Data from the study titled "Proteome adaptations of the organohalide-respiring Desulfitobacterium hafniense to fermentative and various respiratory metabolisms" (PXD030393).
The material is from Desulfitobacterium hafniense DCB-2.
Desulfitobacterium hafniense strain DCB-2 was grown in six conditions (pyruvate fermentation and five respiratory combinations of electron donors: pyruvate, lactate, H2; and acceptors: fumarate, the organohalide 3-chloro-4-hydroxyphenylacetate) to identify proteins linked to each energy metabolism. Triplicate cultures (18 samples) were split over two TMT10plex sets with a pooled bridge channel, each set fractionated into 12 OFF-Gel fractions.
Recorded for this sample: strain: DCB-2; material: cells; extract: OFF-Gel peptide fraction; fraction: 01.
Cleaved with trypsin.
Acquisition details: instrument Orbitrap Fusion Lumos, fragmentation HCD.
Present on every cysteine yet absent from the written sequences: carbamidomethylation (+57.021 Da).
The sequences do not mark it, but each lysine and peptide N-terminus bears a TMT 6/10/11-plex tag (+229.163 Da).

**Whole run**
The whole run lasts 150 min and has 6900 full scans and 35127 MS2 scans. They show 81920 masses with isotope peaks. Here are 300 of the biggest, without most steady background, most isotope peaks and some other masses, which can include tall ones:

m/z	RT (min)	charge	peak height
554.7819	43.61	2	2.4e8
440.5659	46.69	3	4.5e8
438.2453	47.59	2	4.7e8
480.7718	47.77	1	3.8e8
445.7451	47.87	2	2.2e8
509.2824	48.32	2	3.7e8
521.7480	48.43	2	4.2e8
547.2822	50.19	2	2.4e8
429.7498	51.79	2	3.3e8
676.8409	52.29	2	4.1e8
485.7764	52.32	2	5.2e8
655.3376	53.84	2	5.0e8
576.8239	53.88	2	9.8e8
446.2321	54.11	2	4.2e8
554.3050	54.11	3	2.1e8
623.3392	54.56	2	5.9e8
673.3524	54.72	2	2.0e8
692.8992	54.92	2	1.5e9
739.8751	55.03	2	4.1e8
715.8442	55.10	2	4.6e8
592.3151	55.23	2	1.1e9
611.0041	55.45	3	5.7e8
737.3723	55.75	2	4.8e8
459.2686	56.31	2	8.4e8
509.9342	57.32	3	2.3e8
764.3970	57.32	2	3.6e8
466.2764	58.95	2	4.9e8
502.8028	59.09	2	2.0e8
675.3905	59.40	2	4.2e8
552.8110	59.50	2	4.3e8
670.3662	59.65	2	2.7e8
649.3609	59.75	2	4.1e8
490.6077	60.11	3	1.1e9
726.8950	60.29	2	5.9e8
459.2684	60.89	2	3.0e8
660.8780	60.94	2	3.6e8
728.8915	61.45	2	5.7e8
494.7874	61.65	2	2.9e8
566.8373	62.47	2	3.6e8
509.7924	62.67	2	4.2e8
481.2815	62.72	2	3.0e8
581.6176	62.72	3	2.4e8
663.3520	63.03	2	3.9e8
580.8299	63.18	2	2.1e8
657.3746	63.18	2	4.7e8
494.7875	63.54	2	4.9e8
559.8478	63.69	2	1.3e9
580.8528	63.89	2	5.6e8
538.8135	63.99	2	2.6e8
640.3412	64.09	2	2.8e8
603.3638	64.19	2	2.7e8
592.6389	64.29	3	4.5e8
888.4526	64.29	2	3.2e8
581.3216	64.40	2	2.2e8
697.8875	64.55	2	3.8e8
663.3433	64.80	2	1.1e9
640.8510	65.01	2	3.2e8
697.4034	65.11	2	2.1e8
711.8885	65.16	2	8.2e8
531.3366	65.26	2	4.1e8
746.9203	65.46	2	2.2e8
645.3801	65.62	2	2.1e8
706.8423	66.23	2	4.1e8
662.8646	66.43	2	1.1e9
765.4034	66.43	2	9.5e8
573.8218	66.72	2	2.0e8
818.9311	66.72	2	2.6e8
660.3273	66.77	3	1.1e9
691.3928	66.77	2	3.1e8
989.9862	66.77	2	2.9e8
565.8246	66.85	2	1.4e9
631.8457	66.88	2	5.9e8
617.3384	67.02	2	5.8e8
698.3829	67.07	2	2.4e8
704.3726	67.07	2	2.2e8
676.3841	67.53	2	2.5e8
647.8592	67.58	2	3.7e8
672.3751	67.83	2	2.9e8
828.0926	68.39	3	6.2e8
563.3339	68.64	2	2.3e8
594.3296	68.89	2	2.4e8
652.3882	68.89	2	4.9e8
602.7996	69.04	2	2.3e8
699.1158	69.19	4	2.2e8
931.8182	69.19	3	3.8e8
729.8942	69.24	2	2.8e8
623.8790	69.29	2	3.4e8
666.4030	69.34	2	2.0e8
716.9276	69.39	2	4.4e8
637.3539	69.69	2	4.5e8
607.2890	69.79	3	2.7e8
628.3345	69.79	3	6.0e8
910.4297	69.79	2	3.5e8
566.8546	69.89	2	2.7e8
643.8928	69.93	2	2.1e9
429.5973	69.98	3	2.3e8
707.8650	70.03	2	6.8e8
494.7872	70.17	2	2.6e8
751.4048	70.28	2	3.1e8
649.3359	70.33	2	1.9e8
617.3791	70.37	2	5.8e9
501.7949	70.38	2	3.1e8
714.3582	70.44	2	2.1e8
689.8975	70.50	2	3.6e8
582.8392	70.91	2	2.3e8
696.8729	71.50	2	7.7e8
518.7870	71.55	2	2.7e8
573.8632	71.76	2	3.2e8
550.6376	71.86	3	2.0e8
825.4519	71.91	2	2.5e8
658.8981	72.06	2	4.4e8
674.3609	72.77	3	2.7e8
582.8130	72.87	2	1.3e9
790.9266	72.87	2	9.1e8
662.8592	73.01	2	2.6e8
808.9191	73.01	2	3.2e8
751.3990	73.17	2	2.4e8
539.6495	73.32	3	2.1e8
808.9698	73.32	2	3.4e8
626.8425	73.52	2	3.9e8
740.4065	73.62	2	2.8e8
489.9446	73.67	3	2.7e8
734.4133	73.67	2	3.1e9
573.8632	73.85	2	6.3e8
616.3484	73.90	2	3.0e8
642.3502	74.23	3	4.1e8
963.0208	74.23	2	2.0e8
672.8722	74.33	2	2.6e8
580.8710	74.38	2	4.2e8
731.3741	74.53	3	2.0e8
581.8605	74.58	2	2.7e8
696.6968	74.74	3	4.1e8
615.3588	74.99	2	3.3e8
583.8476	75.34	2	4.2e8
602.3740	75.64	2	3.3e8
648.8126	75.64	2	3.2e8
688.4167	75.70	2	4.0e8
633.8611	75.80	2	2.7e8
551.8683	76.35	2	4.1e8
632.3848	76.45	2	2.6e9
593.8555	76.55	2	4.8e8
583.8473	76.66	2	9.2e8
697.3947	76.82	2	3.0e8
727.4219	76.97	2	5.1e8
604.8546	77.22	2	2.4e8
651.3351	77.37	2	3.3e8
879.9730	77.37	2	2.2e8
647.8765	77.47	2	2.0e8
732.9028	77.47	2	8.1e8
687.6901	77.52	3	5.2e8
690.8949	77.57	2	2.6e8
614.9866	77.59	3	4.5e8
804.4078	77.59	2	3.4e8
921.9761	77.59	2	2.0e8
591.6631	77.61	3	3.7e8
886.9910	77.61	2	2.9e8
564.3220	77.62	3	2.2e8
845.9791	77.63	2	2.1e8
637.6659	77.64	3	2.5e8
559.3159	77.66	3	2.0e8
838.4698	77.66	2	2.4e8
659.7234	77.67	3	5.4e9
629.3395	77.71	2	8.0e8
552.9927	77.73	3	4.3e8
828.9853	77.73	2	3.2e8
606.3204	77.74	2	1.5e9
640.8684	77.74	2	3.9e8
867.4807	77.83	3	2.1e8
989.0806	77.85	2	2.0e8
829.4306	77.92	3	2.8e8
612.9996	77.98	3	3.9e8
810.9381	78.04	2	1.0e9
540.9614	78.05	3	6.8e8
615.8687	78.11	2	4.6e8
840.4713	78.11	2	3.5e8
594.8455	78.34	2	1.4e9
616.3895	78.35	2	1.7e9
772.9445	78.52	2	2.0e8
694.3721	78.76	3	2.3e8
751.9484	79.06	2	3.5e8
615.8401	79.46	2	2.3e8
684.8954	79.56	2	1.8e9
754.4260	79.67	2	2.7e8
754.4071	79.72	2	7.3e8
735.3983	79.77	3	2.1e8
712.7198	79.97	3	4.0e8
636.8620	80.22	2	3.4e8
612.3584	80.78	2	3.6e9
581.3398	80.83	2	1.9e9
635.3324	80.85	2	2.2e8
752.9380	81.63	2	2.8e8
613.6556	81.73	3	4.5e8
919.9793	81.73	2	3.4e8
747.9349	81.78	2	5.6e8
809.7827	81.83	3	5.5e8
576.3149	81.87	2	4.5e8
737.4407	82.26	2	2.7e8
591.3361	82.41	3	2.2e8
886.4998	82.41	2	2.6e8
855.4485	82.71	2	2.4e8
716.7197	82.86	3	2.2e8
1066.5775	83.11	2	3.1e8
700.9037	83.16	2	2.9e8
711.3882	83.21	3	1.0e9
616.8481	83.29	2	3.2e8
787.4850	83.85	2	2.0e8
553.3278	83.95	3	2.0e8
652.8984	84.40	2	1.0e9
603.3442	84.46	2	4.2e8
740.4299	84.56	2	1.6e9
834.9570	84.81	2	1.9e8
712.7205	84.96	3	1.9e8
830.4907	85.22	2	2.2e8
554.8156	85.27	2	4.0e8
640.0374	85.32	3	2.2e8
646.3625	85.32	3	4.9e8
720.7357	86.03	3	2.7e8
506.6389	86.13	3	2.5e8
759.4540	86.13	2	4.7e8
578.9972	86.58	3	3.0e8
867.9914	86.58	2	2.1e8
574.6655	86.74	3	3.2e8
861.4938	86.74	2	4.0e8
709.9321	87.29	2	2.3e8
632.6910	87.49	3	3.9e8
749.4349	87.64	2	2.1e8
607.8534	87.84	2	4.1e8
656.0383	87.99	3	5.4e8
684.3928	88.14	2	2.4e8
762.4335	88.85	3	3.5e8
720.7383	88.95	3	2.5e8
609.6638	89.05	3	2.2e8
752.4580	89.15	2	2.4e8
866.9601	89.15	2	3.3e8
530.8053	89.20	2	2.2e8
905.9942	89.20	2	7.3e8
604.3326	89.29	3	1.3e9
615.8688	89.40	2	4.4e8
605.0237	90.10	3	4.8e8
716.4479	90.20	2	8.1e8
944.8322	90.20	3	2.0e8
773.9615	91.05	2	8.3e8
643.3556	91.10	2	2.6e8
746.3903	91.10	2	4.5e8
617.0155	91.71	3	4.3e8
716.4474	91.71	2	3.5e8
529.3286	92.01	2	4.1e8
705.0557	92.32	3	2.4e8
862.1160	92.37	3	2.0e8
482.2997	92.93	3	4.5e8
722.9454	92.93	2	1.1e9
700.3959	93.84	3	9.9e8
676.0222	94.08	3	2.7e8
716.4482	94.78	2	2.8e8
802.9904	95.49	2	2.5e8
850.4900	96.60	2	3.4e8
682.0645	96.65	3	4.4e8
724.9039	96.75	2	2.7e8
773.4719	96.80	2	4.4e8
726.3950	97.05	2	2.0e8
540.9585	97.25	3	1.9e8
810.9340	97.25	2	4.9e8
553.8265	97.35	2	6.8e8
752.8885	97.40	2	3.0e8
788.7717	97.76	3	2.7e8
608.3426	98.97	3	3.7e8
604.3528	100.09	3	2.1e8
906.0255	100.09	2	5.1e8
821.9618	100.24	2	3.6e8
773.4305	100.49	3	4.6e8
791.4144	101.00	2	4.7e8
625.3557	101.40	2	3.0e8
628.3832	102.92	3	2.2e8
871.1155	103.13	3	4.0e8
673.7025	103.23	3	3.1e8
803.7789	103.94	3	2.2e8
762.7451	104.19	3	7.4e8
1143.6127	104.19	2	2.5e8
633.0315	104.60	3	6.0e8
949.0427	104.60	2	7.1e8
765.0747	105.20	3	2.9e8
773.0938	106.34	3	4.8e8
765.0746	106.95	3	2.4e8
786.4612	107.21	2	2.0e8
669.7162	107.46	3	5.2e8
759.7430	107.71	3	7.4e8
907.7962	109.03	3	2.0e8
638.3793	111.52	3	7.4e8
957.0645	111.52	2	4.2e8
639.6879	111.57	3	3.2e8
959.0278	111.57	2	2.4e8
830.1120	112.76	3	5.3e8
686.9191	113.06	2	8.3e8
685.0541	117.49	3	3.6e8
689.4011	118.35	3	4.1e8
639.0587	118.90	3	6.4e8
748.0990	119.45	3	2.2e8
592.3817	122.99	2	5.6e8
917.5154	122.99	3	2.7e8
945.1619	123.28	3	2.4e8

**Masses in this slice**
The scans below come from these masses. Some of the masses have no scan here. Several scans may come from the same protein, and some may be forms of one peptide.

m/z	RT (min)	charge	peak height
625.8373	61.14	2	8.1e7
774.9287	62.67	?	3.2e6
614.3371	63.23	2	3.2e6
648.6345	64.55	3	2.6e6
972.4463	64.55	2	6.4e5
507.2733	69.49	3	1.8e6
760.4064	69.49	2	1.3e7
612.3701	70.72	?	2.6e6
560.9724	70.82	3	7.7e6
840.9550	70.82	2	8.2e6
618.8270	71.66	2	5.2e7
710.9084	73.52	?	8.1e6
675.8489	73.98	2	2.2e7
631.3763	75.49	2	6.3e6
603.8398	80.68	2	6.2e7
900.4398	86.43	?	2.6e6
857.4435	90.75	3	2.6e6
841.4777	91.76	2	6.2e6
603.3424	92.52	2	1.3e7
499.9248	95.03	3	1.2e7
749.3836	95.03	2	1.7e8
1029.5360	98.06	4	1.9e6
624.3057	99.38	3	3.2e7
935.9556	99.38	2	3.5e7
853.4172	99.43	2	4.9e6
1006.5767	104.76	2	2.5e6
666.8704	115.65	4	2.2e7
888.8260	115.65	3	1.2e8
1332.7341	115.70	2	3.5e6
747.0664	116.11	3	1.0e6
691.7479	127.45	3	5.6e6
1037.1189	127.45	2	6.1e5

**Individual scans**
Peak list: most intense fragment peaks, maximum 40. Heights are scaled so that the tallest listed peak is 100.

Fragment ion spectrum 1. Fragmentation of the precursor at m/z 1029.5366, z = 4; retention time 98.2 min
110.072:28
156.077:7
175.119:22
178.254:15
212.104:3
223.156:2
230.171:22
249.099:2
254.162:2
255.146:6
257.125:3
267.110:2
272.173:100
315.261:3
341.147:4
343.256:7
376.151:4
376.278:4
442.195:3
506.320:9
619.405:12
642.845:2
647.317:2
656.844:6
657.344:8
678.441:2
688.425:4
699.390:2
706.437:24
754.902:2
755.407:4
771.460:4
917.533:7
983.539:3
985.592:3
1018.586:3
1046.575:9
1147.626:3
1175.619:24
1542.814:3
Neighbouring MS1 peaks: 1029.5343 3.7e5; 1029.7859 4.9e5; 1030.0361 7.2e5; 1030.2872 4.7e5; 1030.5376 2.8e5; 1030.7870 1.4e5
Sequence: LYLSPNEEHITIANVEKPDEYPSQELPYDPR, 90%
From: DUF1156 domain-containing protein (Dhaf_0638, B8FV57)
Labelled peaks: {"110.072": "H immonium", "175.119": "y_1", "212.104": "int(PN)", "230.171": "intact tag", "249.099": "int(EH-H2O)", "254.162": "y_2-H2O", "255.146": "y_2-NH3", "267.110": "int(EH)", "272.173": "y_2", "315.261": "a_1", "341.147": "int(PNE)", "343.256": "b_1", "376.151": "int(PYD)", "442.195": "int(PSQE)", "506.320": "b_2", "619.405": "b_3", "647.317": "y_5", "656.844": "b_9++", "657.344": "b_9++ 13C", "678.441": "a_4", "688.425": "b_4-H2O", "699.390": "int(EKPD)", "706.437": "b_4", "754.902": "b_11-H2O++", "755.407": "b_11-H2O++ 13C", "917.533": "b_6", "1018.586": "a_7", "1046.575": "b_7", "1147.626": "a_8", "1175.619": "b_8"}

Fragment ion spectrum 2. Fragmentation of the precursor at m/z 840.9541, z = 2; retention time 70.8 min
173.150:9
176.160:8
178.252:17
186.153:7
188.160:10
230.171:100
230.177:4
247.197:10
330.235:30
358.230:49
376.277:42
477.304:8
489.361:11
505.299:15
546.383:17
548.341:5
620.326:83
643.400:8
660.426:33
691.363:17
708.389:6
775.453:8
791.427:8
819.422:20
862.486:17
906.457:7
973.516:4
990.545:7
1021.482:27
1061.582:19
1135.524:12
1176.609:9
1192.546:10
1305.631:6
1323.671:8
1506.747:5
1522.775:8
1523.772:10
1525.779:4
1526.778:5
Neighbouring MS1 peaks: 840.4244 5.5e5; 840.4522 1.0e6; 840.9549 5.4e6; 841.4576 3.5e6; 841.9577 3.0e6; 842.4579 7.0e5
Sequence: QFDAQSDNGLK, 99%
From: DUF1156 domain-containing protein (Dhaf_0638, B8FV57)
Labelled peaks: {"230.171": "intact tag", "330.235": "a_1", "358.230": "b_1", "376.277": "y_1", "477.304": "a_2", "489.361": "y_2", "505.299": "b_2", "546.383": "y_3", "620.326": "b_3", "643.400": "y_4-NH3", "660.426": "y_4", "691.363": "b_4", "775.453": "y_5", "791.427": "a_5", "819.422": "b_5", "862.486": "y_6", "906.457": "b_6", "973.516": "y_7-NH3", "990.545": "y_7", "1021.482": "b_7", "1061.582": "y_8", "1135.524": "b_8", "1176.609": "y_9", "1192.546": "b_9", "1305.631": "b_10", "1323.671": "y_10"}

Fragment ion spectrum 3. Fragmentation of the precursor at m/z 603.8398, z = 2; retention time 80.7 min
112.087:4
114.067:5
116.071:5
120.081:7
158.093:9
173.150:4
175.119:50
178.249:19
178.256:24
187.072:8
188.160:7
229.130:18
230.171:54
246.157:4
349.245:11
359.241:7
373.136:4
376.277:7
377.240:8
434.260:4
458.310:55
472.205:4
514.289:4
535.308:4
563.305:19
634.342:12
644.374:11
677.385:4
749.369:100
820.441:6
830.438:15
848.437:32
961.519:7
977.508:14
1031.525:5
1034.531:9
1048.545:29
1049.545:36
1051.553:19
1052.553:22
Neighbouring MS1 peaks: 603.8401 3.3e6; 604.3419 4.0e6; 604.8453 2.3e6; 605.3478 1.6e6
Sequence: FGEADVLAR, 99%
From: DUF1156 domain-containing protein (Dhaf_0638, B8FV57)
Labelled peaks: {"112.087": "R-NH3 immonium", "120.081": "F immonium", "158.093": "y_1-NH3", "175.119": "y_1", "187.072": "int(GE)", "229.130": "y_2-NH3", "230.171": "intact tag", "246.157": "y_2", "349.245": "a_1", "359.241": "y_3", "373.136": "int(GEAD)", "377.240": "b_1", "434.260": "b_2", "458.310": "y_4", "535.308": "a_3", "563.305": "b_3", "634.342": "b_4", "644.374": "y_6", "749.369": "b_5", "820.441": "a_6", "830.438": "y_8", "848.437": "b_6", "961.519": "b_7"}

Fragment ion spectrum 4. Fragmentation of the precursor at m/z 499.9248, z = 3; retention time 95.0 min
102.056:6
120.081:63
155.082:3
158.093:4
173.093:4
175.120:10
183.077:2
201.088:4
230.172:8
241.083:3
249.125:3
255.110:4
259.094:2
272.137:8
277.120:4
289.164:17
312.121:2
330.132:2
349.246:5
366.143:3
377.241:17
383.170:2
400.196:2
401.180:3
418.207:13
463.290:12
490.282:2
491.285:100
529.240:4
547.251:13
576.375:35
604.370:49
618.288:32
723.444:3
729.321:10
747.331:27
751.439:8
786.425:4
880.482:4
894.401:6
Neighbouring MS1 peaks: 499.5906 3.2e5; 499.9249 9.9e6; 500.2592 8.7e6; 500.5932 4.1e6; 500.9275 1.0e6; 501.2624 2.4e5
Sequence: FNIFEAEENR, 99%
From: Dinitrogenase iron-molybdenum cofactor biosynthesis protein (Dhaf_1986, B8FRB1)
Labelled peaks: {"102.056": "E immonium", "120.081": "F immonium", "158.093": "y_1-NH3", "173.093": "int(EA-CO)", "175.120": "y_1", "183.077": "int(EA-H2O)", "201.088": "int(EA)", "230.172": "intact tag", "241.083": "int(EE-H2O)", "249.125": "int(FE-CO)", "259.094": "int(EE)", "272.137": "y_2-NH3", "277.120": "int(FE)", "289.164": "y_2", "312.121": "int(EAE-H2O)", "330.132": "int(EAE)", "349.246": "a_1", "377.241": "b_1", "400.196": "y_3-H2O", "401.180": "y_3-NH3", "418.207": "y_3", "463.290": "a_2", "491.285": "b_2", "529.240": "y_4-H2O", "547.251": "y_4", "576.375": "a_3", "604.370": "b_3", "618.288": "y_5", "723.444": "a_4", "729.321": "y_6-H2O", "747.331": "y_6", "751.439": "b_4", "880.482": "b_5", "894.401": "y_7"}

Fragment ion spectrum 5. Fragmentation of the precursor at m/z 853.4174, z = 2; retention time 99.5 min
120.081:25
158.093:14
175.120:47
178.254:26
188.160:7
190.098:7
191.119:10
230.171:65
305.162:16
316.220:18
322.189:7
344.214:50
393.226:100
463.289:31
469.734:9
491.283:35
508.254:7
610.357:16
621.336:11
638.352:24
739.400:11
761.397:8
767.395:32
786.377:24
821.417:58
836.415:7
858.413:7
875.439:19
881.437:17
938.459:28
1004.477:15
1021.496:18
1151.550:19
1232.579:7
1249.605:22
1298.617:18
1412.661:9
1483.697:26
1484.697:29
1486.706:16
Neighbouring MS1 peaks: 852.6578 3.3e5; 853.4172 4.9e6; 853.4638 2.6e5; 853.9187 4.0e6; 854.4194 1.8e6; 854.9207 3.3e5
Sequence: NFFENGM[Oxidation]LDAFR, 99%
From: DUF1156 domain-containing protein (Dhaf_0638, B8FV57)
Labelled peaks: {"120.081": "F immonium", "158.093": "y_1-NH3", "175.120": "y_1", "230.171": "intact tag", "305.162": "y_2-NH3", "316.220": "a_1", "322.189": "y_2", "344.214": "b_1", "393.226": "y_3", "463.289": "a_2", "491.283": "b_2", "508.254": "y_4", "610.357": "a_3", "621.336": "y_5", "638.352": "b_3", "739.400": "a_4", "761.397": "y_7-CH4SO", "767.395": "b_4", "821.417": "prec-CH4SO++", "875.439": "y_8-CH4SO", "881.437": "b_5", "938.459": "b_6", "1004.477": "y_9-CH4SO", "1021.496": "b_7-CH4SO", "1151.550": "y_10-CH4SO", "1249.605": "b_9-CH4SO", "1298.617": "y_11-CH4SO"}

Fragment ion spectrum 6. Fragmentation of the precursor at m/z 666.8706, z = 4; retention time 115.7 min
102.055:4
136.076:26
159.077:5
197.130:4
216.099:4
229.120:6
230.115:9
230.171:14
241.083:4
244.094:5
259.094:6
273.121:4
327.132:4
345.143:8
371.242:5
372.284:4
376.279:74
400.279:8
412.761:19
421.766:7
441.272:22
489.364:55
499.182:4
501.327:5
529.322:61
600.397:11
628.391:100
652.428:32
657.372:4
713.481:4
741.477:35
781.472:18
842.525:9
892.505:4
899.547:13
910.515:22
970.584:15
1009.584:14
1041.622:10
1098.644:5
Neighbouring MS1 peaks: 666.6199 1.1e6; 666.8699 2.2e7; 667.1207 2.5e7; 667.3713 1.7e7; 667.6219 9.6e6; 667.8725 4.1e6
Sequence: GIEVITGAAGNTQDVVEEYLK, 99%
From: Dinitrogenase iron-molybdenum cofactor biosynthesis protein (Dhaf_1986, B8FRB1)
Labelled peaks: {"102.055": "E immonium", "136.076": "Y immonium", "159.077": "int(TG)", "216.099": "int(NT)", "229.120": "int(EV)", "230.115": "int(TQ)", "230.171": "intact tag", "241.083": "int(EE-H2O)", "244.094": "int(QD)", "259.094": "int(EE)", "273.121": "int(GNT)", "327.132": "int(TQD-H2O)", "345.143": "int(TQD)", "372.284": "a_2", "376.279": "y_1", "400.279": "b_2", "489.364": "y_2", "501.327": "a_3", "529.322": "b_3", "600.397": "a_4", "628.391": "b_4", "652.428": "y_3", "713.481": "a_5", "741.477": "b_5", "781.472": "y_4", "842.525": "b_6", "892.505": "y_5-H2O", "899.547": "b_7", "910.515": "y_5", "970.584": "b_8", "1009.584": "y_6", "1041.622": "b_9", "1098.644": "b_10"}

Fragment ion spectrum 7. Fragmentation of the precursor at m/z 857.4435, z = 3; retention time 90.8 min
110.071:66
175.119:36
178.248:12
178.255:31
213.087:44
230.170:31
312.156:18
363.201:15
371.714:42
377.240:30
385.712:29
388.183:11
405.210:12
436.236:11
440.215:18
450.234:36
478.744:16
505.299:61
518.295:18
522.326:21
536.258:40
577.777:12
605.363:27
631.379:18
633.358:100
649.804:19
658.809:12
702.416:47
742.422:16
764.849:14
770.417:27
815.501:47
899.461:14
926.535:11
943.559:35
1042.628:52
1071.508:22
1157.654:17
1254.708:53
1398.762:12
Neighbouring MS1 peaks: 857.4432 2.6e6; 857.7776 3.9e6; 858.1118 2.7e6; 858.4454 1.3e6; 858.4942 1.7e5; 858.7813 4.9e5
Sequence: FQQHEGDTGSPDVQIALLTER, 75%
Labelled peaks: {"110.071": "H immonium", "175.119": "y_1", "213.087": "int(PD)", "230.170": "intact tag", "312.156": "int(PDV)", "377.240": "b_1", "385.712": "b_4++", "388.183": "y_3-NH3", "405.210": "y_3", "440.215": "int(PDVQ)", "450.234": "b_5++", "478.744": "b_6++", "505.299": "b_2", "518.295": "y_4", "536.258": "b_7++", "577.777": "b_8-H2O++", "605.363": "a_3", "631.379": "y_5", "633.358": "b_3", "649.804": "b_10-H2O++", "658.809": "b_10++", "702.416": "y_6", "742.422": "a_4", "764.849": "b_12++", "770.417": "b_4", "815.501": "y_7", "899.461": "b_5", "926.535": "y_8-NH3", "943.559": "y_8", "1042.628": "y_9", "1071.508": "b_7", "1157.654": "y_10", "1254.708": "y_11", "1398.762": "y_13"}

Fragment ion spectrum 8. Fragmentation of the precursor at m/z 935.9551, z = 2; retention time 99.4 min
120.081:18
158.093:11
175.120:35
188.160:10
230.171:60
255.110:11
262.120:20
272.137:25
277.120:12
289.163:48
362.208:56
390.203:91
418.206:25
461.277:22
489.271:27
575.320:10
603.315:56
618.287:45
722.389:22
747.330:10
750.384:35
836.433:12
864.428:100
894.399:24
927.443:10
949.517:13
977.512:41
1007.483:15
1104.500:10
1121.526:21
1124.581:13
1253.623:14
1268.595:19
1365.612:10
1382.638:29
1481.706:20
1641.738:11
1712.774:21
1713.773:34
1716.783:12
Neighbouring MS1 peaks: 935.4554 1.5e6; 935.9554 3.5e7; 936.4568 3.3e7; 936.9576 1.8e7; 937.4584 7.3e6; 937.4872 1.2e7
Relative to scan 4, this peptide measures about 373.14 Da heavier. The peaks in common include scan 4's y_1, y_2, y_3, y_5, y_6 and y_7. Shifted by that mass: scan 4's b_1 to 750.384 (b_4 here), b_2 to 864.428 (b_5 here), b_3 to 977.512 (b_6 here), b_4 to 1124.581 (b_7 here), b_5 to 1253.623 (b_8 here).
Sequence: CVNFNIFEAEENR, 99%
From: Dinitrogenase iron-molybdenum cofactor biosynthesis protein (Dhaf_1986, B8FRB1)
Labelled peaks: {"120.081": "F immonium", "158.093": "y_1-NH3", "175.120": "y_1", "230.171": "intact tag", "262.120": "int(NF)", "272.137": "y_2-NH3", "277.120": "int(FE)", "289.163": "y_2", "362.208": "a_1", "390.203": "b_1", "418.206": "y_3", "461.277": "a_2", "489.271": "b_2", "575.320": "a_3", "603.315": "b_3", "618.287": "y_5", "722.389": "a_4", "747.330": "y_6", "750.384": "b_4", "836.433": "a_5", "864.428": "b_5", "894.399": "y_7", "927.443": "prec-NH3++", "949.517": "a_6", "977.512": "b_6", "1007.483": "y_8", "1104.500": "y_9-NH3", "1121.526": "y_9", "1124.581": "b_7", "1253.623": "b_8", "1268.595": "y_10", "1365.612": "y_11-NH3", "1382.638": "y_11", "1481.706": "y_12"}

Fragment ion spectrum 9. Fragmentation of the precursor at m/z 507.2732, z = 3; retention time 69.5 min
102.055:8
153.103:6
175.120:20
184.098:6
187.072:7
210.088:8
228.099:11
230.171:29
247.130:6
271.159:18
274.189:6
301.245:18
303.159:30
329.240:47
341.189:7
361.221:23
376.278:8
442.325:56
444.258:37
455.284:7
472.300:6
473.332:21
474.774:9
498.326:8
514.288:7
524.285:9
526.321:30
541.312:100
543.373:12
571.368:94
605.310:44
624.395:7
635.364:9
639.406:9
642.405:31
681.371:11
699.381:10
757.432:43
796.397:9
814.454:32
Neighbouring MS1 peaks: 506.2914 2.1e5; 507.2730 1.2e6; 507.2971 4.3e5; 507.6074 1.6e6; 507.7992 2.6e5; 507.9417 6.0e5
Sequence: VLEADGTPM[Oxidation]SVR, 99%
From: DUF1156 domain-containing protein (Dhaf_0638, B8FV57)
Labelled peaks: {"102.055": "E immonium", "175.120": "y_1", "187.072": "int(AD)", "230.171": "intact tag", "271.159": "y_5-CH4SO++", "274.189": "y_2", "301.245": "a_1", "303.159": "y_5++", "329.240": "b_1", "361.221": "y_3", "442.325": "b_2", "444.258": "y_4-CH4SO", "541.312": "y_5-CH4SO", "543.373": "a_3", "571.368": "b_3", "605.310": "y_5", "624.395": "b_4-H2O", "642.405": "b_4", "699.381": "y_7-CH4SO", "757.432": "b_5", "814.454": "b_6"}

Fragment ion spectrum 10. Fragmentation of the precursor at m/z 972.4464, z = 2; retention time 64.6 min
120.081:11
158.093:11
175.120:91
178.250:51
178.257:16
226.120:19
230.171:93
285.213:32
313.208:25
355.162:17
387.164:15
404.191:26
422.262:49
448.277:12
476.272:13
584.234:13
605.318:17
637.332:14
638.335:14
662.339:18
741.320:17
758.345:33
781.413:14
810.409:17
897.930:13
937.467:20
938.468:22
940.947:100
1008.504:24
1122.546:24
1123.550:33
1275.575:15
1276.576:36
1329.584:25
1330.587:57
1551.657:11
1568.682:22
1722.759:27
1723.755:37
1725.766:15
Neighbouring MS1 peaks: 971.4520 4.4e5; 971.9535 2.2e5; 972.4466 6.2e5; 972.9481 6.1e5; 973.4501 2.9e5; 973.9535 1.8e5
Sequence: M[Oxidation]YEGFQANPQENDR, 90%
From: Nitroreductase (Dhaf_1845, B8FQJ6)
Labelled peaks: {"120.081": "F immonium", "158.093": "y_1-NH3", "175.120": "y_1", "230.171": "intact tag", "387.164": "y_3-NH3", "404.191": "y_3", "476.272": "b_2-CH4SO", "605.318": "b_3-CH4SO", "662.339": "b_4-CH4SO", "741.320": "y_6-NH3", "758.345": "y_6", "937.467": "b_6-CH4SO", "938.468": "b_6-CH4SO 13C", "1008.504": "b_7-CH4SO", "1122.546": "b_8-CH4SO", "1123.550": "b_8-CH4SO 13C", "1275.575": "y_11"}

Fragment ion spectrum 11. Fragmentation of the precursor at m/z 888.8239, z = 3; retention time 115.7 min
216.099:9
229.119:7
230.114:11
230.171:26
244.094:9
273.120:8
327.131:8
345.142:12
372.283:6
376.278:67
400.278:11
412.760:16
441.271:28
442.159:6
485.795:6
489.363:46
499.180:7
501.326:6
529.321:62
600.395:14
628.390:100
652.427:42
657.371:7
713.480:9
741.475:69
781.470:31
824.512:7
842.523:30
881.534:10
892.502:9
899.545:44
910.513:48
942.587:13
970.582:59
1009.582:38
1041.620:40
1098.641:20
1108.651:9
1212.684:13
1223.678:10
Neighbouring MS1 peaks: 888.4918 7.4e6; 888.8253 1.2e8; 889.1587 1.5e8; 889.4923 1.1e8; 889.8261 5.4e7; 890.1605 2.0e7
Same neutral mass as scan 6, at another charge and at about the same time. Shared peaks include that scan's b_9, b_10, y_1, y_2, y_3, y_4, y_5 and y_6.
Sequence: GIEVITGAAGNTQDVVEEYLK, 99%
From: Dinitrogenase iron-molybdenum cofactor biosynthesis protein (Dhaf_1986, B8FRB1)
Labelled peaks: {"216.099": "int(NT)", "229.119": "int(EV)", "230.114": "int(TQ)", "230.171": "intact tag", "244.094": "int(QD)", "273.120": "int(GNT)", "327.131": "int(TQD-H2O)", "345.142": "int(TQD)", "372.283": "a_2", "376.278": "y_1", "400.278": "b_2", "489.363": "y_2", "501.326": "a_3", "529.321": "b_3", "600.395": "a_4", "628.390": "b_4", "652.427": "y_3", "713.480": "a_5", "741.475": "b_5", "781.470": "y_4", "824.512": "b_6-H2O", "842.523": "b_6", "881.534": "b_7-H2O", "892.502": "y_5-H2O", "899.545": "b_7", "910.513": "y_5", "942.587": "a_8", "970.582": "b_8", "1009.582": "y_6", "1041.620": "b_9", "1098.641": "b_10", "1108.651": "y_7", "1212.684": "b_11", "1223.678": "y_8"}

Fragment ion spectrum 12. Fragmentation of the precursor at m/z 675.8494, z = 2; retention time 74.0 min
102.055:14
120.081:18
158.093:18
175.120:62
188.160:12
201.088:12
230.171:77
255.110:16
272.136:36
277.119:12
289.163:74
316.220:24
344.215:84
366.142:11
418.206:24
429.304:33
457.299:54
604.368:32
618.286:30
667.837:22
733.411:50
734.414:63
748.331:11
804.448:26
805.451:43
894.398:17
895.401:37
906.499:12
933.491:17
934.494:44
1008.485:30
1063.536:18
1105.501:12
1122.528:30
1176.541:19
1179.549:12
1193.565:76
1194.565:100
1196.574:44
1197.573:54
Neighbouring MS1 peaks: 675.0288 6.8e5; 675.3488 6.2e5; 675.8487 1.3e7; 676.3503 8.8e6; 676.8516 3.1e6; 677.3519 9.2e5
Against scan 4, the neutral mass is about 147.07 Da lighter. Recurring here: scan 4's y_1, y_2, y_3, y_5 and y_7. Shifted by that mass: that scan's b_2 to 344.215 (b_1 here), b_3 to 457.299 (b_2 here), b_4 to 604.368 (b_3 here), b_5 to 733.411 (b_4 here).
Sequence: NIFEAEENR, 99%
From: Dinitrogenase iron-molybdenum cofactor biosynthesis protein (Dhaf_1986, B8FRB1)
Labelled peaks: {"102.055": "E immonium", "120.081": "F immonium", "158.093": "y_1-NH3", "175.120": "y_1", "201.088": "int(EA)", "230.171": "intact tag", "272.136": "y_2-NH3", "277.119": "int(FE)", "289.163": "y_2", "316.220": "a_1", "344.215": "b_1", "418.206": "y_3", "429.304": "a_2", "457.299": "b_2", "604.368": "b_3", "618.286": "y_5", "733.411": "b_4", "804.448": "b_5", "894.398": "y_7", "933.491": "b_6"}

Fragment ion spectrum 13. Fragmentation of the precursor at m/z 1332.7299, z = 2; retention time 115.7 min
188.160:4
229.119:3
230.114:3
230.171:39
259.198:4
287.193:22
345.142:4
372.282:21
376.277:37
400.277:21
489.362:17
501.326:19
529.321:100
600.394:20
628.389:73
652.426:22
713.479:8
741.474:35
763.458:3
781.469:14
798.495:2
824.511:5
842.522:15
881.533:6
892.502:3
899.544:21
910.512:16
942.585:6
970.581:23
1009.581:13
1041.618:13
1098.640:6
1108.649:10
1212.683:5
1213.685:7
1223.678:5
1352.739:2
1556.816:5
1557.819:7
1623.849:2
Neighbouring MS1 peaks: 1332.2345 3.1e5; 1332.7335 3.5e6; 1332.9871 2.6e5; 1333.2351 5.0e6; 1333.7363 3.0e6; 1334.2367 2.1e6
The same neutral mass as scan 11, in a different charge state and at about the same time. The peaks in common include scan 11's y_1, y_2, y_3, y_4, y_5, y_6, y_7 and y_8.
Sequence: GIEVITGAAGNTQDVVEEYLK, 99%
From: Dinitrogenase iron-molybdenum cofactor biosynthesis protein (Dhaf_1986, B8FRB1)
Labelled peaks: {"229.119": "int(EV)", "230.114": "int(TQ)", "230.171": "intact tag", "259.198": "a_1", "287.193": "b_1", "345.142": "int(TQD)", "372.282": "a_2", "376.277": "y_1", "400.277": "b_2", "489.362": "y_2", "501.326": "a_3", "529.321": "b_3", "600.394": "a_4", "628.389": "b_4", "652.426": "y_3", "713.479": "a_5", "741.474": "b_5", "763.458": "y_4-H2O", "781.469": "y_4", "824.511": "b_6-H2O", "842.522": "b_6", "881.533": "b_7-H2O", "892.502": "y_5-H2O", "899.544": "b_7", "910.512": "y_5", "942.585": "a_8", "970.581": "b_8", "1009.581": "y_6", "1041.618": "b_9", "1098.640": "b_10", "1108.649": "y_7", "1212.683": "b_11", "1213.685": "b_11 13C", "1223.678": "y_8", "1556.816": "b_14", "1557.819": "b_14 13C", "1623.849": "y_12"}

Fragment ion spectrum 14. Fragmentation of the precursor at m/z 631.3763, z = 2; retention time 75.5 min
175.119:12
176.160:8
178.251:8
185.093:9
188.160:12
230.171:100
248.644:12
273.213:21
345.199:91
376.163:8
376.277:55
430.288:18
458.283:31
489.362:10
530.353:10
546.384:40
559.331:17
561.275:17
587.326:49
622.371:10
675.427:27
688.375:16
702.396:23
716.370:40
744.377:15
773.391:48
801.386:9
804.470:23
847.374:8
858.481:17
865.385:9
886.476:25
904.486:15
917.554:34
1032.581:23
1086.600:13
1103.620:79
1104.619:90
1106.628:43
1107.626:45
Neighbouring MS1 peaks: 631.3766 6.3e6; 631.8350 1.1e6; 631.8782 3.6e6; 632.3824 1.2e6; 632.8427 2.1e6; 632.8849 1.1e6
Sequence: DLEEGLK, 99%
From: NADH dehydrogenase (Ubiquinone) 30 kDa subunit (Dhaf_4284, B8FUL9)
Labelled peaks: {"230.171": "intact tag", "345.199": "b_1", "376.277": "y_1", "430.288": "a_2", "458.283": "b_2", "489.362": "y_2", "546.384": "y_3", "559.331": "a_3", "587.326": "b_3", "622.371": "prec-H2O++", "675.427": "y_4", "688.375": "a_4", "716.370": "b_4", "773.391": "b_5", "804.470": "y_5", "858.481": "a_6", "886.476": "b_6", "917.554": "y_6"}

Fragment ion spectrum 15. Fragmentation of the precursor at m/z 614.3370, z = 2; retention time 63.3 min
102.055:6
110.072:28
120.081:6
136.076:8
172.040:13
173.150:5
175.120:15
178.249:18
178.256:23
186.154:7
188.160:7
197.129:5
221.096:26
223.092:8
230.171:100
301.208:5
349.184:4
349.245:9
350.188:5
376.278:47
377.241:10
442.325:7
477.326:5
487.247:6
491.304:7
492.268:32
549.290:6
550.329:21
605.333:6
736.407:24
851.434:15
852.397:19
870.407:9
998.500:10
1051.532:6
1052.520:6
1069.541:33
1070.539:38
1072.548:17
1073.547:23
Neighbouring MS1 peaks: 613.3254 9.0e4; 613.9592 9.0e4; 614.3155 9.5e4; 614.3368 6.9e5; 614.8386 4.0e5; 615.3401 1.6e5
Sequence: FDGSTDK, 99%
From: DUF1156 domain-containing protein (Dhaf_0638, B8FV57)
Labelled peaks: {"120.081": "F immonium", "230.171": "intact tag", "349.245": "a_1", "376.278": "y_1", "377.241": "b_1", "491.304": "y_2", "492.268": "b_2", "549.290": "b_3", "605.333": "prec-H2O++", "736.407": "y_5", "851.434": "y_6", "852.397": "b_6"}

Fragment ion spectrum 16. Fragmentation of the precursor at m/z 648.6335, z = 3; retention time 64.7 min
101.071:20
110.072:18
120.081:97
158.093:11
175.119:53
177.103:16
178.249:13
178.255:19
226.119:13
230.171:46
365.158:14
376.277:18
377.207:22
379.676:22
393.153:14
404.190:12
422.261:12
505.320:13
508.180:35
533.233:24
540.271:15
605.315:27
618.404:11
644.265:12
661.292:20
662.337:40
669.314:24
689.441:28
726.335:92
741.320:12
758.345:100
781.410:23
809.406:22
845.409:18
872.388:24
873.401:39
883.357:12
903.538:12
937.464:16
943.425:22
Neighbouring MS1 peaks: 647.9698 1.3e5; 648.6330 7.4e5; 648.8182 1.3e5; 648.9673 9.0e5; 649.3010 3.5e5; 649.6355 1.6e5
Same neutral mass as scan 10, in a different charge state and at about the same time. Shared peaks include scan 10's y_1, y_3 and y_6.
Sequence: M[Oxidation]YEGFQANPQENDR, 99%
From: Nitroreductase (Dhaf_1845, B8FQJ6)
Labelled peaks: {"101.071": "Q immonium", "120.081": "F immonium", "158.093": "y_1-NH3", "175.119": "y_1", "226.119": "int(PQ)", "230.171": "intact tag", "377.207": "b_1", "379.676": "y_6++", "404.190": "y_3", "533.233": "y_4", "540.271": "b_2", "605.315": "b_3-CH4SO", "644.265": "y_5-NH3", "661.292": "y_5", "662.337": "b_4-CH4SO", "669.314": "b_3", "726.335": "b_4", "741.320": "y_6-NH3", "758.345": "y_6", "809.406": "b_5-CH4SO", "845.409": "a_5", "872.388": "y_7", "873.401": "b_5", "937.464": "b_6-CH4SO", "943.425": "y_8"}

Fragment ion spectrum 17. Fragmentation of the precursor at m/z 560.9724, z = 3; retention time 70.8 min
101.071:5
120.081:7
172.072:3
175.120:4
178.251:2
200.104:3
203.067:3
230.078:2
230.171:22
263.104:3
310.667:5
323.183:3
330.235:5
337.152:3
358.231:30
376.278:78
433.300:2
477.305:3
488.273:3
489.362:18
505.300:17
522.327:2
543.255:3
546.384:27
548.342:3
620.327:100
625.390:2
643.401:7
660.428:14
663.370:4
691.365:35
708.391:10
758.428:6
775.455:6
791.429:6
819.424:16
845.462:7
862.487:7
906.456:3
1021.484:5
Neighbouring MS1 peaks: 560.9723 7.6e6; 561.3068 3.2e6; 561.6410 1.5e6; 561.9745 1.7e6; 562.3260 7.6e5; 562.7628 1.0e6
Same neutral mass as scan 2, at another charge and at about the same time. Recurring here: that scan's b_6, b_7, y_1, y_2, y_3, y_4, y_5 and y_6.
Sequence: QFDAQSDNGLK, 99%
From: DUF1156 domain-containing protein (Dhaf_0638, B8FV57)
Labelled peaks: {"101.071": "Q immonium", "120.081": "F immonium", "172.072": "int(NG)", "200.104": "int(AQ)", "203.067": "int(SD)", "230.078": "int(DN)", "230.171": "intact tag", "263.104": "int(FD)", "330.235": "a_1", "358.231": "b_1", "376.278": "y_1", "477.305": "a_2", "488.273": "b_2-NH3", "489.362": "y_2", "505.300": "b_2", "546.384": "y_3", "620.327": "b_3", "643.401": "y_4-NH3", "660.428": "y_4", "663.370": "a_4", "691.365": "b_4", "758.428": "y_5-NH3", "775.455": "y_5", "791.429": "a_5", "819.424": "b_5", "845.462": "y_6-NH3", "862.487": "y_6", "906.456": "b_6", "1021.484": "b_7"}

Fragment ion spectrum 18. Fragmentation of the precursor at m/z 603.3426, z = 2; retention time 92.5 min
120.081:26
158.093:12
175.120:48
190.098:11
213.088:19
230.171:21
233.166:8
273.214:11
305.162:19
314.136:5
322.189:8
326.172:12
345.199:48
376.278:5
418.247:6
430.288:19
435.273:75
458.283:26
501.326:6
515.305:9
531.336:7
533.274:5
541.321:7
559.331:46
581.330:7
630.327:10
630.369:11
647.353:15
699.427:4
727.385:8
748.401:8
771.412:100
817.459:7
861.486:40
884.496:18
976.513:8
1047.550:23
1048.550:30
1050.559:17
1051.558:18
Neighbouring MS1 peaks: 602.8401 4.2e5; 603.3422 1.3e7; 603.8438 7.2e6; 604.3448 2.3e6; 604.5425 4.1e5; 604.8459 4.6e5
Sequence: DITPDLFR, 99%
From: DUF1156 domain-containing protein (Dhaf_0638, B8FV57)
Labelled peaks: {"120.081": "F immonium", "158.093": "y_1-NH3", "175.120": "y_1", "213.088": "int(PD)", "230.171": "intact tag", "305.162": "y_2-NH3", "314.136": "int(TPD)", "322.189": "y_2", "326.172": "int(PDL)", "345.199": "b_1", "418.247": "y_3-NH3", "430.288": "a_2", "435.273": "y_3", "458.283": "b_2", "531.336": "a_3", "533.274": "y_4-NH3", "541.321": "b_3-H2O", "559.331": "b_3", "630.327": "y_5-NH3", "647.353": "y_5", "748.401": "y_6", "771.412": "b_5", "861.486": "y_7", "884.496": "b_6"}

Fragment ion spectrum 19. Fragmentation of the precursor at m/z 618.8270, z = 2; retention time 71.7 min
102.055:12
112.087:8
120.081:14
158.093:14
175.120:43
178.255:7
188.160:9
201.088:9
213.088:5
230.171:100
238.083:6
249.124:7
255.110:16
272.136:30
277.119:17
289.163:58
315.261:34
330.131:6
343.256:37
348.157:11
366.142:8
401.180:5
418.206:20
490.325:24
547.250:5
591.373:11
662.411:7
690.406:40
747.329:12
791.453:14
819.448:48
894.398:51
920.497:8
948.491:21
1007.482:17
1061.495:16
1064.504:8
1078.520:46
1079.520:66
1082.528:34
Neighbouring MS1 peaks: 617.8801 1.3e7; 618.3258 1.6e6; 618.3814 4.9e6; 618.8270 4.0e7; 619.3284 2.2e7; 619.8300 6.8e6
Compared with scan 12, the neutral mass is about 114.04 Da lighter. The peaks in common include scan 12's y_1, y_2, y_3 and y_7. Moved by the same mass: scan 12's b_2 to 343.256 (b_1 here), b_3 to 490.325 (b_2 here), b_5 to 690.406 (b_4 here), b_6 to 819.448 (b_5 here).
Sequence: IFEAEENR, 99%
From: Dinitrogenase iron-molybdenum cofactor biosynthesis protein (Dhaf_1986, B8FRB1)
Labelled peaks: {"102.055": "E immonium", "112.087": "R-NH3 immonium", "120.081": "F immonium", "158.093": "y_1-NH3", "175.120": "y_1", "201.088": "int(EA)", "230.171": "intact tag", "249.124": "int(FE-CO)", "272.136": "y_2-NH3", "277.119": "int(FE)", "289.163": "y_2", "315.261": "a_1", "330.131": "int(EAE)", "343.256": "b_1", "348.157": "int(FEA)", "401.180": "y_3-NH3", "418.206": "y_3", "490.325": "b_2", "547.250": "y_4", "591.373": "a_3", "662.411": "a_4", "690.406": "b_4", "747.329": "y_6", "791.453": "a_5", "819.448": "b_5", "894.398": "y_7", "920.497": "a_6", "948.491": "b_6"}

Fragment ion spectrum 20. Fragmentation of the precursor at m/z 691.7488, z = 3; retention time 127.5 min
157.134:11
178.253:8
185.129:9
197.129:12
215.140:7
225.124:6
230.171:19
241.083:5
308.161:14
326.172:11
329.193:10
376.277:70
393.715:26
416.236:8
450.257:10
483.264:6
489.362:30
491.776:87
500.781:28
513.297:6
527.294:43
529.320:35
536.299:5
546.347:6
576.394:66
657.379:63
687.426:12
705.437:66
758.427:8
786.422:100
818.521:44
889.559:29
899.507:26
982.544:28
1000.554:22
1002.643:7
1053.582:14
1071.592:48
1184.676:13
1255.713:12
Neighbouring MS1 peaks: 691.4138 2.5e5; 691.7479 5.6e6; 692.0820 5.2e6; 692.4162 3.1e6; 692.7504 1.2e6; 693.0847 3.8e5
Sequence: EGLQELTALAIESLK, 99%
From: Nitroreductase (Dhaf_1845, B8FQJ6)
Labelled peaks: {"157.134": "int(AL-CO)", "185.129": "int(AL)", "197.129": "int(LT-H2O)", "215.140": "int(LT)", "230.171": "intact tag", "376.277": "y_1", "416.236": "b_2", "489.362": "y_2", "529.320": "b_3", "576.394": "y_3", "657.379": "b_4", "687.426": "y_4-H2O", "705.437": "y_4", "758.427": "a_5", "786.422": "b_5", "818.521": "y_5", "889.559": "y_6", "899.507": "b_6", "982.544": "b_7-H2O", "1000.554": "b_7", "1002.643": "y_7", "1053.582": "b_8-H2O", "1071.592": "b_8", "1184.676": "b_9", "1255.713": "b_10"}

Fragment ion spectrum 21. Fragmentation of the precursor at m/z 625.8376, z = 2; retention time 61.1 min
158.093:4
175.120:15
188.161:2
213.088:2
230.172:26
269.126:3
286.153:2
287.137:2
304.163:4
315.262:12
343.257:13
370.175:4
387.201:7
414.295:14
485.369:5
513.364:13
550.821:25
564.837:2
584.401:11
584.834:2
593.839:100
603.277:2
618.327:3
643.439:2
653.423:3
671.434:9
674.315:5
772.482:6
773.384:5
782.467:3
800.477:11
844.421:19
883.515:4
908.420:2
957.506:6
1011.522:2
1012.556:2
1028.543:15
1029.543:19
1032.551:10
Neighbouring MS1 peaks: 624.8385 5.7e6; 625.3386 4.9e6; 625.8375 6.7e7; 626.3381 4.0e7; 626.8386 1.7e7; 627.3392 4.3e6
Sequence: IAVASEM[Oxidation]ER, 99%
From: Dinitrogenase iron-molybdenum cofactor biosynthesis protein (Dhaf_1986, B8FRB1)
Labelled peaks: {"158.093": "y_1-NH3", "175.120": "y_1", "230.172": "intact tag", "286.153": "y_2-H2O", "287.137": "y_2-NH3", "304.163": "y_2", "315.262": "a_1", "343.257": "b_1", "387.201": "y_3-CH4SO", "414.295": "b_2", "485.369": "a_3", "513.364": "b_3", "584.401": "b_4", "593.839": "prec-CH4SO++", "603.277": "y_5-CH4SO", "643.439": "a_5", "653.423": "b_5-H2O", "671.434": "b_5", "674.315": "y_6-CH4SO", "772.482": "a_6", "773.384": "y_7-CH4SO", "782.467": "b_6-H2O", "800.477": "b_6", "844.421": "y_8-CH4SO", "883.515": "b_7-CH4SO", "908.420": "y_8", "1012.556": "b_8-CH4SO"}

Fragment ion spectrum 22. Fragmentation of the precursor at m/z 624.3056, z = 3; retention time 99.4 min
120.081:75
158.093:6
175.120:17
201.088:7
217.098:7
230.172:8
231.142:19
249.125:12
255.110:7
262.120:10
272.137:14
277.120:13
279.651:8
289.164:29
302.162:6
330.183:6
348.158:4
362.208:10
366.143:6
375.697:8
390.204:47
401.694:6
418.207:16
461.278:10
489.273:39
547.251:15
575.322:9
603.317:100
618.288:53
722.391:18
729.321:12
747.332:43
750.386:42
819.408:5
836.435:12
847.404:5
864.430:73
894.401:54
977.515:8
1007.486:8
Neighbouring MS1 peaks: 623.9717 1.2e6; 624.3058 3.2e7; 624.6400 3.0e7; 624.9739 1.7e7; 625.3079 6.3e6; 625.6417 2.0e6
The same neutral mass as scan 8, in a different charge state and at about the same time. Recurring here: that scan's b_6, y_1, y_2, y_3, y_5, y_6, y_7 and y_8.
Sequence: CVNFNIFEAEENR, 99%
From: Dinitrogenase iron-molybdenum cofactor biosynthesis protein (Dhaf_1986, B8FRB1)
Labelled peaks: {"120.081": "F immonium", "158.093": "y_1-NH3", "175.120": "y_1", "201.088": "int(EA)", "230.172": "intact tag", "249.125": "int(FE-CO)", "262.120": "int(NF)", "272.137": "y_2-NH3", "277.120": "int(FE)", "289.164": "y_2", "348.158": "int(FEA)", "362.208": "a_1", "390.204": "b_1", "418.207": "y_3", "461.278": "a_2", "489.273": "b_2", "547.251": "y_4", "575.322": "a_3", "603.317": "b_3", "618.288": "y_5", "722.391": "a_4", "729.321": "y_6-H2O", "747.332": "y_6", "750.386": "b_4", "836.435": "a_5", "847.404": "b_5-NH3", "864.430": "b_5", "894.401": "y_7", "977.515": "b_6", "1007.486": "y_8"}

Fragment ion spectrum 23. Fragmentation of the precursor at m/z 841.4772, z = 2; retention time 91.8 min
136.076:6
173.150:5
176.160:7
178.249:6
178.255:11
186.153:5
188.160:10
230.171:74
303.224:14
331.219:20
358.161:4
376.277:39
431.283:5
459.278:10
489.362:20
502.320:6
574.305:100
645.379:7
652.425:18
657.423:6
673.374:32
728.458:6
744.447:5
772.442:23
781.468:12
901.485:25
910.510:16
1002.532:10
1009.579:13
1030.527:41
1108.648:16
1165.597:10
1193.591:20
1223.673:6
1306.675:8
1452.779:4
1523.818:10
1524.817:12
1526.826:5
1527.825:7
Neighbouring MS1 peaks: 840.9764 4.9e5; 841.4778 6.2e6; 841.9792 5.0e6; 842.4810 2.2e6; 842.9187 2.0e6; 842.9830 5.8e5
Against scan 13, the neutral mass is about 982.51 Da lighter. The peaks in common include that scan's y_1, y_2, y_3, y_4, y_5, y_6, y_7 and y_8. Moved by the same mass: that scan's b_14 to 574.305 (b_3 here).
Sequence: TQDVVEEYLK, 99%
From: Dinitrogenase iron-molybdenum cofactor biosynthesis protein (Dhaf_1986, B8FRB1)
Labelled peaks: {"136.076": "Y immonium", "230.171": "intact tag", "303.224": "a_1", "331.219": "b_1", "358.161": "int(VEE)", "376.277": "y_1", "431.283": "a_2", "459.278": "b_2", "489.362": "y_2", "574.305": "b_3", "645.379": "a_4", "652.425": "y_3", "673.374": "b_4", "744.447": "a_5", "772.442": "b_5", "781.468": "y_4", "901.485": "b_6", "910.510": "y_5", "1002.532": "a_7", "1009.579": "y_6", "1030.527": "b_7", "1108.648": "y_7", "1165.597": "a_8", "1193.591": "b_8", "1223.673": "y_8", "1306.675": "b_9"}

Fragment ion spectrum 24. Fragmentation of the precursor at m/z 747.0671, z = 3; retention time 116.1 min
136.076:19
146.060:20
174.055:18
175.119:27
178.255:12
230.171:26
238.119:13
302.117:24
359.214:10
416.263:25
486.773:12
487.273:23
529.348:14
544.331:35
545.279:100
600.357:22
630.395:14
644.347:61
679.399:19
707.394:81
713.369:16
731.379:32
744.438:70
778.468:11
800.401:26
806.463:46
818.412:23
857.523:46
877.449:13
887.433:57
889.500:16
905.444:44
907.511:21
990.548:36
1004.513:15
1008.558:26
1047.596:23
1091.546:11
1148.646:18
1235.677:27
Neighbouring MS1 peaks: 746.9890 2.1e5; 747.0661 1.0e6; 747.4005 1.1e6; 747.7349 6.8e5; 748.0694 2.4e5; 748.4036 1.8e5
Sequence: EADVSSSVSTW[Trp->Kynurenin]INTIGAIR, 90%
From: DUF1156 domain-containing protein (Dhaf_0638, B8FV57)
Labelled peaks: {"175.119": "y_1", "230.171": "intact tag", "359.214": "b_1", "416.263": "y_4", "529.348": "y_5", "545.279": "b_3", "630.395": "y_6", "644.347": "b_4", "713.369": "b_5-H2O", "731.379": "b_5", "744.438": "y_7", "800.401": "b_6-H2O", "818.412": "b_6", "857.523": "y_8", "877.449": "a_7", "887.433": "b_7-H2O", "905.444": "b_7", "1004.513": "b_8", "1047.596": "y_9", "1091.546": "b_9", "1148.646": "y_10", "1235.677": "y_11"}

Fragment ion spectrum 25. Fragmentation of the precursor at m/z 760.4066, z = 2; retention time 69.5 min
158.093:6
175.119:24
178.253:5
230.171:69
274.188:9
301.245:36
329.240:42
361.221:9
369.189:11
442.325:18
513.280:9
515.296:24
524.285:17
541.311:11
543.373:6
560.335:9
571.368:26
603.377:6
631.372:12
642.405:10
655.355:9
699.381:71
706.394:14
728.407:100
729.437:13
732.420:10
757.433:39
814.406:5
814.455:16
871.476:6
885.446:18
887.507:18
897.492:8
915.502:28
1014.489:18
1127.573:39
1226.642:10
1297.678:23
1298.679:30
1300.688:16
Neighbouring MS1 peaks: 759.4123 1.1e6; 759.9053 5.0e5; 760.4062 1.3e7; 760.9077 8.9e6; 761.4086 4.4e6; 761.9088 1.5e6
The same neutral mass as scan 9, at another charge and at about the same time. Recurring here: that scan's b_2, b_3, b_4, b_5, b_6, y_1, y_2 and y_3.
Sequence: VLEADGTPM[Oxidation]SVR, 99%
From: DUF1156 domain-containing protein (Dhaf_0638, B8FV57)
Labelled peaks: {"158.093": "y_1-NH3", "175.119": "y_1", "230.171": "intact tag", "274.188": "y_2", "301.245": "a_1", "329.240": "b_1", "361.221": "y_3", "442.325": "b_2", "541.311": "y_5-CH4SO", "543.373": "a_3", "571.368": "b_3", "642.405": "b_4", "699.381": "y_7-CH4SO", "728.407": "prec-CH4SO++", "729.437": "a_5", "757.433": "b_5", "814.406": "y_8-CH4SO", "814.455": "b_6", "885.446": "y_9-CH4SO", "887.507": "a_7", "897.492": "b_7-H2O", "915.502": "b_7", "1014.489": "y_10-CH4SO", "1127.573": "y_11-CH4SO"}

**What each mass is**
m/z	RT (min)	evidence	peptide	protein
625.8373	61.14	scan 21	IAVASEM[Oxidation]ER	Dinitrogenase iron-molybdenum cofactor biosynthesis protein (B8FRB1)
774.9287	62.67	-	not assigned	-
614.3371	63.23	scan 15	FDGSTDK	DUF1156 domain-containing protein (B8FV57)
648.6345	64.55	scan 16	M[Oxidation]YEGFQANPQENDR	Nitroreductase (B8FQJ6)
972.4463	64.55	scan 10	M[Oxidation]YEGFQANPQENDR	Nitroreductase (B8FQJ6)
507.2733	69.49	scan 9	VLEADGTPM[Oxidation]SVR	DUF1156 domain-containing protein (B8FV57)
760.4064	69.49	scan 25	VLEADGTPM[Oxidation]SVR	DUF1156 domain-containing protein (B8FV57)
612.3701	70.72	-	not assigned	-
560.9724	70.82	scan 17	QFDAQSDNGLK	DUF1156 domain-containing protein (B8FV57)
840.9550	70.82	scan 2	QFDAQSDNGLK	DUF1156 domain-containing protein (B8FV57)
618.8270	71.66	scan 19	IFEAEENR	Dinitrogenase iron-molybdenum cofactor biosynthesis protein (B8FRB1)
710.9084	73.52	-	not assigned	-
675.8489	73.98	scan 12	NIFEAEENR	Dinitrogenase iron-molybdenum cofactor biosynthesis protein (B8FRB1)
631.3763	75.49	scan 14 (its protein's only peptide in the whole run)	DLEEGLK	NADH dehydrogenase (Ubiquinone) 30 kDa subunit (B8FUL9) (rests on one peptide)
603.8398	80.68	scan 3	FGEADVLAR	DUF1156 domain-containing protein (B8FV57)
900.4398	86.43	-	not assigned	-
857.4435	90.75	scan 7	FQQHEGDTGSPDVQIALLTER (uncertain)	-
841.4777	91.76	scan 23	TQDVVEEYLK	Dinitrogenase iron-molybdenum cofactor biosynthesis protein (B8FRB1)
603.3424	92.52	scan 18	DITPDLFR	DUF1156 domain-containing protein (B8FV57)
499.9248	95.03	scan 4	FNIFEAEENR	Dinitrogenase iron-molybdenum cofactor biosynthesis protein (B8FRB1)
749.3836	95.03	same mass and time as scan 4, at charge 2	FNIFEAEENR	Dinitrogenase iron-molybdenum cofactor biosynthesis protein (B8FRB1)
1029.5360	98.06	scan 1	LYLSPNEEHITIANVEKPDEYPSQELPYDPR	DUF1156 domain-containing protein (B8FV57)
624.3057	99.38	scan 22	CVNFNIFEAEENR	Dinitrogenase iron-molybdenum cofactor biosynthesis protein (B8FRB1)
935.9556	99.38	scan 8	CVNFNIFEAEENR	Dinitrogenase iron-molybdenum cofactor biosynthesis protein (B8FRB1)
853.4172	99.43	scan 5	NFFENGM[Oxidation]LDAFR	DUF1156 domain-containing protein (B8FV57)
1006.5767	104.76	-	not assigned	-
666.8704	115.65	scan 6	GIEVITGAAGNTQDVVEEYLK	Dinitrogenase iron-molybdenum cofactor biosynthesis protein (B8FRB1)
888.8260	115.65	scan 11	GIEVITGAAGNTQDVVEEYLK	Dinitrogenase iron-molybdenum cofactor biosynthesis protein (B8FRB1)
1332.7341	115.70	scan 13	GIEVITGAAGNTQDVVEEYLK	Dinitrogenase iron-molybdenum cofactor biosynthesis protein (B8FRB1)
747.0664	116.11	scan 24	EADVSSSVSTW[Trp->Kynurenin]INTIGAIR	DUF1156 domain-containing protein (B8FV57)
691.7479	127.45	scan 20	EGLQELTALAIESLK	Nitroreductase (B8FQJ6)
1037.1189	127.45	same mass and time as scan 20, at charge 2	EGLQELTALAIESLK	Nitroreductase (B8FQJ6)

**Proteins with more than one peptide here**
- Scans 1, 2, 3, 5, 9, 15, 17, 18, 24 and 25: 8 peptides of DUF1156 domain-containing protein (Dhaf_0638, B8FV57). These scans cover residues 331-361, 423-441, 492-502, 535-542, 559-565, 568-579, 715-726 and 768-776 of its 906 residues.
- Scans 4, 6, 8, 11, 12, 13, 19, 21, 22 and 23: 7 peptides of Dinitrogenase iron-molybdenum cofactor biosynthesis protein (Dhaf_1986, B8FRB1). These scans cover residues 4-12, 20-32 and 78-98 of its 119 residues.
- Scans 10, 16 and 20: 2 peptides of Nitroreductase (Dhaf_1845, B8FQJ6). These scans cover residues 132-146 and 173-186 of its 278 residues.